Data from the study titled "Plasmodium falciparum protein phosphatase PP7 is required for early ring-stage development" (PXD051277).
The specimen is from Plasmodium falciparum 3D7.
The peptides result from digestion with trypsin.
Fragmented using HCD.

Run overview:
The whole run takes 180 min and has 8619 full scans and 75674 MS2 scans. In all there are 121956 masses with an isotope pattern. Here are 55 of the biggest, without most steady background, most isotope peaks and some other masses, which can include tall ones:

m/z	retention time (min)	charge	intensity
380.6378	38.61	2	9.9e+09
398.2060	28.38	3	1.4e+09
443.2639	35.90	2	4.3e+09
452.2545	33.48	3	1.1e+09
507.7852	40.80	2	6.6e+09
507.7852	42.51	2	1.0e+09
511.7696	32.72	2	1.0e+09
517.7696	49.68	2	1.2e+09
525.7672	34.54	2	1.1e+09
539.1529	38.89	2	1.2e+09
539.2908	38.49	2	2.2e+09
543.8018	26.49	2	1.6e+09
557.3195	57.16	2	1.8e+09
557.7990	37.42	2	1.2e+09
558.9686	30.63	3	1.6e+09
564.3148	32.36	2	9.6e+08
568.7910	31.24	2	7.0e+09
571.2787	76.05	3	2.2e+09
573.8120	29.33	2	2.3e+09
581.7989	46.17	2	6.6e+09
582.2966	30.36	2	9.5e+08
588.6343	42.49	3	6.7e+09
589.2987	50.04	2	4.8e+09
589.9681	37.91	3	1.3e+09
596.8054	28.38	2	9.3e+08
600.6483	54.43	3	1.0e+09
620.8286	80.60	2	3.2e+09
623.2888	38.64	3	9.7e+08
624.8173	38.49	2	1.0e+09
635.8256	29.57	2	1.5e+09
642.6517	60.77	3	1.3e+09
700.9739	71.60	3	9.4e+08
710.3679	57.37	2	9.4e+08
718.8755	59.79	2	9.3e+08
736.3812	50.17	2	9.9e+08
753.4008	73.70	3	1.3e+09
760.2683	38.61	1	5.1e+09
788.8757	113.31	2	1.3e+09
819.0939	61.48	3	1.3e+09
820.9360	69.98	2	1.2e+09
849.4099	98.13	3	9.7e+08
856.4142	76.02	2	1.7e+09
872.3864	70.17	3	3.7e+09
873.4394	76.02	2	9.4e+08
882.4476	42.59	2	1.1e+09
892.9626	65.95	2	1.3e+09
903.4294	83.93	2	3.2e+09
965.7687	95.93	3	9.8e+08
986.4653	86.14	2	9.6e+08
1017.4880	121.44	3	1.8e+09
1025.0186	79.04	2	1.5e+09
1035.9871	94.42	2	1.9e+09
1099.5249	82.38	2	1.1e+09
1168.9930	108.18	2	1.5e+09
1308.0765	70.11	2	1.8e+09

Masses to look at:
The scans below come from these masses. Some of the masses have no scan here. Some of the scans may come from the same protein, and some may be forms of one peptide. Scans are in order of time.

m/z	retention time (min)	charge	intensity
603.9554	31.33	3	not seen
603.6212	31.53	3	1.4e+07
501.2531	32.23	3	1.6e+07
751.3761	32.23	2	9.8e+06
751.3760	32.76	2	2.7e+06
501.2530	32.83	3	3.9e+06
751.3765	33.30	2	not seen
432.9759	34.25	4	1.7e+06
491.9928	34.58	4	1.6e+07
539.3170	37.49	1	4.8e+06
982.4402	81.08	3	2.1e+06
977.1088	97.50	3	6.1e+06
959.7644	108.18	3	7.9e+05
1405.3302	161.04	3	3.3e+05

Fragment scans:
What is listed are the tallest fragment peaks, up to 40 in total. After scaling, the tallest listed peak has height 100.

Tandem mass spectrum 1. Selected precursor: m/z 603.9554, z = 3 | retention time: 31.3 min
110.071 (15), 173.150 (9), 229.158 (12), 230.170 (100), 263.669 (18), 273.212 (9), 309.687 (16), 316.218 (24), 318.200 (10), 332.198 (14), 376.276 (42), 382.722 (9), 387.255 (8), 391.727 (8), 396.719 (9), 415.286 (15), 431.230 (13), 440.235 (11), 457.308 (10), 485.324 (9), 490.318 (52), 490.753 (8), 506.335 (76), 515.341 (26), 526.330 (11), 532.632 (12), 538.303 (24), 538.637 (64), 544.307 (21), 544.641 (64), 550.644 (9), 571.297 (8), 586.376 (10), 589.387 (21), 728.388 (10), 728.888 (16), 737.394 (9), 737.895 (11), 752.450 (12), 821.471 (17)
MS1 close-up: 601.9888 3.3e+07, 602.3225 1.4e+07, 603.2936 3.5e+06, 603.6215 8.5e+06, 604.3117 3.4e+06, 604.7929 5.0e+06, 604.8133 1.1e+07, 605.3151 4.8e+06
Candidate sequences:
  [TMT6plex]-ARS[Phospho]HES[Phospho]YVNK[TMT6plex] selected as M+1 | more likely than not, 65%
From: Sodium/hydrogen exchanger (PF3D7_1303500, Q8IET0), if the peptide is right
Annotated peaks: immonium H at 110.071, b2++ at 229.158, cleaved tag at 230.170, b3-H3PO4++ at 263.669, a1 at 273.212, b4-H3PO4++ at 332.198, y1 at 376.276, b5-H3PO4++ at 396.719, b2 at 457.308, y2 at 490.318, b3-H3PO4 at 526.330, y3 at 589.387, y4 at 752.450, y5-H3PO4 at 821.471

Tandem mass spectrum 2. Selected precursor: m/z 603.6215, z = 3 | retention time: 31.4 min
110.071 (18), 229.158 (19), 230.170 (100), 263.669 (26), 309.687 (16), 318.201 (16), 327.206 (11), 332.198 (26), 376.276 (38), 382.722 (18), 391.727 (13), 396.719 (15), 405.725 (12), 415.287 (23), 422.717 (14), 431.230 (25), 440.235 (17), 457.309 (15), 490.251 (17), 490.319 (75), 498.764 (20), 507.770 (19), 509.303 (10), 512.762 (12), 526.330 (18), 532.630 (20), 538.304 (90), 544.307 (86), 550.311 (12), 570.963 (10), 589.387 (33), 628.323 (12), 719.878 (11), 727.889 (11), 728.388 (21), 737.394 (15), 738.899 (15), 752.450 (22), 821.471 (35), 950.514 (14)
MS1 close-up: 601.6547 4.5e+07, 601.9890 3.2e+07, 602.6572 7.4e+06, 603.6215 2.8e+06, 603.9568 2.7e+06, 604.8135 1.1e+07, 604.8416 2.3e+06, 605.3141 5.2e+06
Candidate sequences:
  [TMT6plex]-ARS[Phospho]HES[Phospho]YVNK[TMT6plex] | almost certain, 98%
From: Sodium/hydrogen exchanger (PF3D7_1303500, Q8IET0)
Annotated peaks: immonium H at 110.071, b2++ at 229.158, cleaved tag at 230.170, b3-H3PO4++ at 263.669, b4-H3PO4++ at 332.198, y1 at 376.276, b5-H3PO4++ at 396.719, b2 at 457.309, y2 at 490.319, b3-H3PO4 at 526.330, precursor-H3PO4+++ at 570.963, y3 at 589.387, y4 at 752.450, y5-H3PO4 at 821.471, y6-H3PO4 at 950.514

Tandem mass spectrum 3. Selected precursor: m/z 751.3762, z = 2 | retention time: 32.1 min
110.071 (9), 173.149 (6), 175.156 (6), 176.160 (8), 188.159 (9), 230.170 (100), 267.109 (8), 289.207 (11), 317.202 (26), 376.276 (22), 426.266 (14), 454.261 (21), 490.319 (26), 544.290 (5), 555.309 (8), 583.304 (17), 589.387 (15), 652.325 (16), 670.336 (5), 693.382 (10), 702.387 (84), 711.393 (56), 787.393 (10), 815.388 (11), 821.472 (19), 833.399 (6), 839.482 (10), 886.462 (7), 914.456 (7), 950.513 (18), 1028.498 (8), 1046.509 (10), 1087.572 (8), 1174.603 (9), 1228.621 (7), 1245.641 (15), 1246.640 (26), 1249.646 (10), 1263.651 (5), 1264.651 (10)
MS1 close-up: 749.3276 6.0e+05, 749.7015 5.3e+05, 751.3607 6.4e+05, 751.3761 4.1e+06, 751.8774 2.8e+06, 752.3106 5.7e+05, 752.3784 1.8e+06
Relative to scan 2, this peptide measures about 307.10 Da lighter. The peaks in common include scan 2's y1, y2 and y3.
Candidate sequences:
  [TMT6plex]-SHES[Phospho]YVNK[TMT6plex] | almost certain, 99%
From: Sodium/hydrogen exchanger (PF3D7_1303500, Q8IET0)
Annotated peaks: immonium H at 110.071, cleaved tag at 230.170, int(HE) at 267.109, a1 at 289.207, b1 at 317.202, y1 at 376.276, a2 at 426.266, b2 at 454.261, y2 at 490.319, y7-H3PO4++ at 544.290, a3 at 555.309, b3 at 583.304, y3 at 589.387, b4-H3PO4 at 652.325, precursor-H3PO4++ at 702.387, b5-H3PO4 at 815.388, y5-H3PO4 at 821.472, b6-H3PO4 at 914.456, y6-H3PO4 at 950.513, b7-H3PO4 at 1028.498, y7-H3PO4 at 1087.572

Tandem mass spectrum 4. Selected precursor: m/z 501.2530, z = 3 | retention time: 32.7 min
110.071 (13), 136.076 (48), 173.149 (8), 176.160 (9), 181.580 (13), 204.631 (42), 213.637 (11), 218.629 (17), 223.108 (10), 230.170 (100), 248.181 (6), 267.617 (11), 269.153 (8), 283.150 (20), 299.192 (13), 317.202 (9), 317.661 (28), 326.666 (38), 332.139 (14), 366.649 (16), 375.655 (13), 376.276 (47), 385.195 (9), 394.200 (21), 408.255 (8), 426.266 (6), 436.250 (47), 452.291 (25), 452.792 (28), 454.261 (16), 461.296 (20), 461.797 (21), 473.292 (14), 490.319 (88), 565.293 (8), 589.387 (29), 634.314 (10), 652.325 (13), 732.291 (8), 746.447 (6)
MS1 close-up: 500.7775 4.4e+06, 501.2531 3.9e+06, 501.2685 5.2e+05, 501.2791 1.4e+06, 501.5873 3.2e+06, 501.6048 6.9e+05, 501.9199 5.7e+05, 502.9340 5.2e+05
Same neutral mass as scan 3, in a different charge state. A modification may sit on another residue here, which would move the fragments between the two sites. The peaks in common include scan 3's y1, y2 and y3.
Candidate sequences:
  [TMT6plex]-S[Phospho]HESYVNK[TMT6plex] | almost certain, 99%
From: Sodium/hydrogen exchanger (PF3D7_1303500, Q8IET0)
Annotated peaks: immonium H at 110.071, immonium Y at 136.076, b2-H3PO4++ at 218.629, cleaved tag at 230.170, b2++ at 267.617, b3-H3PO4++ at 283.150, b4-H3PO4++ at 326.666, b3++ at 332.139, b4-H2O++ at 366.649, b4++ at 375.655, y1 at 376.276, b2-H3PO4 at 436.250, y2-NH3 at 473.292, y2 at 490.319, b3-H3PO4 at 565.293, y3 at 589.387, b4-H3PO4 at 652.325, b4-H2O at 732.291

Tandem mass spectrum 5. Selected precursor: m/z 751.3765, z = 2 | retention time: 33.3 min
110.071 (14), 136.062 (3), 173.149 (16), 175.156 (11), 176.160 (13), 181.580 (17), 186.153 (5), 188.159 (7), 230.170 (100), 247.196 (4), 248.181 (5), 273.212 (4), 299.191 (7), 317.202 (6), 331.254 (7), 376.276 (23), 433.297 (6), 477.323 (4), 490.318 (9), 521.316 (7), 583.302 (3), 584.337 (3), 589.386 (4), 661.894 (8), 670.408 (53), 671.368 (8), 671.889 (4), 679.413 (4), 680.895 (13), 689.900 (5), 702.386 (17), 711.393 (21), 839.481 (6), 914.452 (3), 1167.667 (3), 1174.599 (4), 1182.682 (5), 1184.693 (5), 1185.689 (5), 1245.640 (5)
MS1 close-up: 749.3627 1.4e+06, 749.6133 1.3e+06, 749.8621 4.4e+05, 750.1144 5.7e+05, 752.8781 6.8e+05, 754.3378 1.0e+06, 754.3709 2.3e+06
The same precursor as scan 3. Recurring here: scan 3's b1, b3, y1, y2 and y3.
Candidate sequences:
  [TMT6plex]-SHES[Phospho]YVNK[TMT6plex] | more likely than not, 70%
  [TMT6plex]-S[Phospho]HESYVNK[TMT6plex] | less likely, 15%
  [TMT6plex]-SHESY[Phospho]VNK[TMT6plex] | less likely, 10%
The peaks do not settle the modification site.
From: Sodium/hydrogen exchanger (PF3D7_1303500, Q8IET0)
Annotated peaks, taking the likeliest candidate: immonium H at 110.071, cleaved tag at 230.170, b1 at 317.202, y1 at 376.276, y2 at 490.318, b3 at 583.302, y3 at 589.386, precursor-H3PO4++ at 702.386, b6-H3PO4 at 914.452

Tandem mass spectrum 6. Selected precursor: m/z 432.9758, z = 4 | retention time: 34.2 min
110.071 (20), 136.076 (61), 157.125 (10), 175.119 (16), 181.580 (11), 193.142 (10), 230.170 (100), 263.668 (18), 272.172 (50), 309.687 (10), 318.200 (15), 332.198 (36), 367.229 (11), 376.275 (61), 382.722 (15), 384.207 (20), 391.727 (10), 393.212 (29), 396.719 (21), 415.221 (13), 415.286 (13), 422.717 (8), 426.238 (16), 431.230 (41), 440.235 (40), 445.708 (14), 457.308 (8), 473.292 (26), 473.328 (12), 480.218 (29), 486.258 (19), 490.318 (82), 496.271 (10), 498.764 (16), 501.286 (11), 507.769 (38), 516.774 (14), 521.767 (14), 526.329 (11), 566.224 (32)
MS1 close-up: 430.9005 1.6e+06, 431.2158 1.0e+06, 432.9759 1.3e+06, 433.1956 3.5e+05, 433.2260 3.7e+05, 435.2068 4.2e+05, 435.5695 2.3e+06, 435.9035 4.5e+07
Relative to scan 2, the neutral mass is about 79.97 Da lighter. Recurring here: that scan's b2, y1 and y2.
Candidate sequences:
  [TMT6plex]-ARS[Phospho]HESYVNK[TMT6plex] | almost certain, 99%
From: Sodium/hydrogen exchanger (PF3D7_1303500, Q8IET0)
Annotated peaks: immonium H at 110.071, immonium Y at 136.076, cleaved tag at 230.170, b3-H3PO4++ at 263.668, b4-H3PO4++ at 332.198, y1 at 376.275, b5-H3PO4++ at 396.719, b6-H3PO4++ at 440.235, b5++ at 445.708, b2 at 457.308, y2-NH3 at 473.292, b6-H2O++ at 480.218, y2 at 490.318, b7-H3PO4++ at 521.767, b3-H3PO4 at 526.329

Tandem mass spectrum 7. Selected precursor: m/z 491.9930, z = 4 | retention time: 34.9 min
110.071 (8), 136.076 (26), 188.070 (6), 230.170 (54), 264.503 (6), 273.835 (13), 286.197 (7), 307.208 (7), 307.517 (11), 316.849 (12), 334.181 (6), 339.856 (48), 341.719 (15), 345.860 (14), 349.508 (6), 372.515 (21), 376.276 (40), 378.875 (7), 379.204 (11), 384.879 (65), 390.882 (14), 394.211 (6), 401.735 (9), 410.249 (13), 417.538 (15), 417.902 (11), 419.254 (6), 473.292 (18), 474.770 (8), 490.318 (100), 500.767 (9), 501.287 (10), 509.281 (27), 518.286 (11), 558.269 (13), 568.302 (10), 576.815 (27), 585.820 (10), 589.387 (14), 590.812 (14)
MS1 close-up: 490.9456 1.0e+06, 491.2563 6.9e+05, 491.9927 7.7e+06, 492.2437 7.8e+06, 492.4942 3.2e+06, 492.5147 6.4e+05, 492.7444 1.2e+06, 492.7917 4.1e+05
Relative to scan 2, this peptide measures about 156.10 Da heavier. The peaks in common include that scan's y1, y2 and y3. Shifted by that mass, divided by the ion's charge: scan 2's b2++ to 307.208 (b3++ here).
Candidate sequences:
  [TMT6plex]-RARS[Phospho]HES[Phospho]YVNK[TMT6plex] | more likely than not, 70%
  [TMT6plex]-RARS[Phospho]HESY[Phospho]VNK[TMT6plex] | less likely, 30%
The peaks do not settle the modification site.
From: Sodium/hydrogen exchanger (PF3D7_1303500, Q8IET0)
Annotated peaks, taking the likeliest candidate: immonium H at 110.071, immonium Y at 136.076, cleaved tag at 230.170, b3++ at 307.208, b4-H3PO4++ at 341.719, b6+++ at 349.508, y1 at 376.276, b5-H3PO4++ at 410.249, y2-NH3 at 473.292, b6-H3PO4++ at 474.770, y2 at 490.318, b7-H3PO4++ at 558.269, y3 at 589.387

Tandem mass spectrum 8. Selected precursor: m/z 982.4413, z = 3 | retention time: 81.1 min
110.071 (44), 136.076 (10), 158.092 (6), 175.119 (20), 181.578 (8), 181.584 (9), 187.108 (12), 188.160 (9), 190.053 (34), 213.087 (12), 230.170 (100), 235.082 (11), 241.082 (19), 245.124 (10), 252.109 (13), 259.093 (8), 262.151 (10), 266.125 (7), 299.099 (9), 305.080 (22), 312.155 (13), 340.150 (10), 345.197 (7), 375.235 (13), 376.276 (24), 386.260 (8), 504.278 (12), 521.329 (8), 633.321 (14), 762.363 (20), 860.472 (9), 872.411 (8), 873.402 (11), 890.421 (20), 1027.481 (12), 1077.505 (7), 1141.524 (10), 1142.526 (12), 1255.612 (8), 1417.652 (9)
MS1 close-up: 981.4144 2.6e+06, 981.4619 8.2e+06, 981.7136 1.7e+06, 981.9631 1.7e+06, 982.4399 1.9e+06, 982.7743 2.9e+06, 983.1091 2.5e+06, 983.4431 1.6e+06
Candidate sequences:
  [Acetyl]-M[Oxidation]DVYK[TMT6plex]EENS[Phospho]DLLNHQEEEISR | more likely than not, 75%
  [Acetyl]-M[Oxidation]DVY[Phospho]K[TMT6plex]EENSDLLNHQEEEISR | less likely, 25%
The peaks do not settle the modification site.
From: Transporter, putative (PF3D7_0305300, O97238)
Annotated peaks, taking the likeliest candidate: immonium H at 110.071, immonium Y at 136.076, y1-NH3 at 158.092, y1 at 175.119, b1 at 190.053, cleaved tag at 230.170, b2-CH4SO at 241.082, y2-NH3 at 245.124, int(NH) at 252.109, int(EE) at 259.093, y2 at 262.151, int(HQ) at 266.125, b2 at 305.080, b3-CH4SO at 340.150, y3 at 375.235, y4 at 504.278, int(YK[TMT6plex]) at 521.329, y5 at 633.321, y6 at 762.363, b5-CH4SO at 860.472, y7-H2O at 872.411, y7-NH3 at 873.402, y7 at 890.421, y8 at 1027.481, y9 at 1141.524, y9 M+1 at 1142.526

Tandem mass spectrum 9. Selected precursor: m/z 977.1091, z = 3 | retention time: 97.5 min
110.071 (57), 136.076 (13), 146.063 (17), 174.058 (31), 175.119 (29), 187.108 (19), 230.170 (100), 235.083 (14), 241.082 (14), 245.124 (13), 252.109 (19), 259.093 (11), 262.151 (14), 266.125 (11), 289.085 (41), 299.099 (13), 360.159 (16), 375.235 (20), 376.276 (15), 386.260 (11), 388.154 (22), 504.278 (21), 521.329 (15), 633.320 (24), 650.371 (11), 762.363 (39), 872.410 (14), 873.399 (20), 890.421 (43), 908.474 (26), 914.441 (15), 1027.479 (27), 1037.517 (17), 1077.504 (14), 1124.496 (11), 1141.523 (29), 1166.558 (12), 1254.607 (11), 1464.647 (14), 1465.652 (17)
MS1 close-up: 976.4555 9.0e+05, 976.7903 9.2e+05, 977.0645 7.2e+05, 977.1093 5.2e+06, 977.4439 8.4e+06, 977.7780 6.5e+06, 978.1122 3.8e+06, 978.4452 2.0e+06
Candidate sequences:
  [Acetyl]-MDVYK[TMT6plex]EENS[Phospho]DLLNHQEEEISR | almost certain, 99%
From: Transporter, putative (PF3D7_0305300, O97238)
Annotated peaks: immonium H at 110.071, immonium Y at 136.076, a1 at 146.063, b1 at 174.058, y1 at 175.119, cleaved tag at 230.170, int(EE-H2O) at 241.082, y2-NH3 at 245.124, int(NH) at 252.109, int(EE) at 259.093, y2 at 262.151, int(HQ) at 266.125, b2 at 289.085, a3 at 360.159, y3 at 375.235, b3 at 388.154, y4 at 504.278, int(YK[TMT6plex]) at 521.329, y5 at 633.320, int(YK[TMT6plex]E) at 650.371, y6 at 762.363, y7-H2O at 872.410, y7-NH3 at 873.399, y7 at 890.421, b5 at 908.474, y8 at 1027.479, b6 at 1037.517, y9-NH3 at 1124.496, y9 at 1141.523, b7 at 1166.558, y10 at 1254.607, b10-H3PO4 at 1464.647, b10-H3PO4 M+1 at 1465.652

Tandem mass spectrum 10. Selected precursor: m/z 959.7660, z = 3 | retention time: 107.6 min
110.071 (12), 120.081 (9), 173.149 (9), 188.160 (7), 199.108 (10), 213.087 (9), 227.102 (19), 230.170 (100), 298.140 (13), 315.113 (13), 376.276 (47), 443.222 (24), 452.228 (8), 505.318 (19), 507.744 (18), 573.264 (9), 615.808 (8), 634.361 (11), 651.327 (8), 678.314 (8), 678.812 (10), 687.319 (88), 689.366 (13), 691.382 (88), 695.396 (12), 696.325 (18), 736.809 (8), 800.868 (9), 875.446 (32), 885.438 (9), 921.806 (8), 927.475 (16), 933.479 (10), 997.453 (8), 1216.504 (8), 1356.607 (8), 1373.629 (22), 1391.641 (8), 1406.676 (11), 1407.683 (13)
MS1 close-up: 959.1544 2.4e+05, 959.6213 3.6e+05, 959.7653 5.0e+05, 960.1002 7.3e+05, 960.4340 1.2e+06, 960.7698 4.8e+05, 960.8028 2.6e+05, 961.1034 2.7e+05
Candidate sequences:
  [TMT6plex]-EGELY[Phospho]IMIFNT[Phospho]C[Carbamidomethyl]RELY[Phospho]K[TMT6plex] | about even, 55%
From: Sodium/hydrogen exchanger (PF3D7_1303500, Q8IET0), if the peptide is right
Annotated peaks: immonium F at 120.081, cleaved tag at 230.170, y1 at 376.276, y8++ at 736.809

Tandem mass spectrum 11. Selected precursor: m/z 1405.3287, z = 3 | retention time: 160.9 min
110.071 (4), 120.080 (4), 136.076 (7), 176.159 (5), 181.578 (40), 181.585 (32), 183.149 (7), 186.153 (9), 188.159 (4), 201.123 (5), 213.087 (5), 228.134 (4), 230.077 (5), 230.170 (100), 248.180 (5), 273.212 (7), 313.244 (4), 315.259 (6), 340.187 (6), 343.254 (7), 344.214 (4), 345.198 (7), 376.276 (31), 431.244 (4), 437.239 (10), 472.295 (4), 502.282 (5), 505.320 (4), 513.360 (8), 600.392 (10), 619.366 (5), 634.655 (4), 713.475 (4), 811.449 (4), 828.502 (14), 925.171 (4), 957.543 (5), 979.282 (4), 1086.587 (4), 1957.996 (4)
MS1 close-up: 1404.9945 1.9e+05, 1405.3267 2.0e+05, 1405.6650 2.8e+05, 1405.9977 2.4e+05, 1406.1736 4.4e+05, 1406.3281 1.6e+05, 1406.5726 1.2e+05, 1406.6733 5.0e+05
Candidate sequences: unassigned

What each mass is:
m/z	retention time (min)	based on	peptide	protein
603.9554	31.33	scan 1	[TMT6plex]-ARS[Phospho]HES[Phospho]YVNK[TMT6plex] selected as M+1 (uncertain)	Sodium/hydrogen exchanger (Q8IET0), if the peptide is right
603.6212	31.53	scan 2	[TMT6plex]-ARS[Phospho]HES[Phospho]YVNK[TMT6plex]	Sodium/hydrogen exchanger (Q8IET0)
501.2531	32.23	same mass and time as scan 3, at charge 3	[TMT6plex]-SHES[Phospho]YVNK[TMT6plex]	Sodium/hydrogen exchanger (Q8IET0)
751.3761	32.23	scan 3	[TMT6plex]-SHES[Phospho]YVNK[TMT6plex]	Sodium/hydrogen exchanger (Q8IET0)
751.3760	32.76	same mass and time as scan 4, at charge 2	[TMT6plex]-S[Phospho]HESYVNK[TMT6plex]	Sodium/hydrogen exchanger (Q8IET0)
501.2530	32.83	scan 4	[TMT6plex]-S[Phospho]HESYVNK[TMT6plex]	Sodium/hydrogen exchanger (Q8IET0)
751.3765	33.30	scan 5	[TMT6plex]-SHES[Phospho]YVNK[TMT6plex] (site uncertain)	Sodium/hydrogen exchanger (Q8IET0)
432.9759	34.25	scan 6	[TMT6plex]-ARS[Phospho]HESYVNK[TMT6plex]	Sodium/hydrogen exchanger (Q8IET0)
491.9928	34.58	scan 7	[TMT6plex]-RARS[Phospho]HES[Phospho]YVNK[TMT6plex] (site uncertain)	Sodium/hydrogen exchanger (Q8IET0)
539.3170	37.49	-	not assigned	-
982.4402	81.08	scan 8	[Acetyl]-M[Oxidation]DVYK[TMT6plex]EENS[Phospho]DLLNHQEEEISR (site uncertain)	Transporter, putative (O97238)
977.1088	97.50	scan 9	[Acetyl]-MDVYK[TMT6plex]EENS[Phospho]DLLNHQEEEISR	Transporter, putative (O97238)
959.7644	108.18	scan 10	[TMT6plex]-EGELY[Phospho]IMIFNT[Phospho]C[Carbamidomethyl]RELY[Phospho]K[TMT6plex] (uncertain)	Sodium/hydrogen exchanger (Q8IET0), if the peptide is right
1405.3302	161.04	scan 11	not assigned	-

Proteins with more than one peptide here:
- Scans 2, 3, 4, 5, 6 and 7: 3 peptides of Sodium/hydrogen exchanger (PF3D7_1303500, Q8IET0). These scans cover residues 1641-1651 of its 1920 residues. Scans 1 and 10 may belong here too.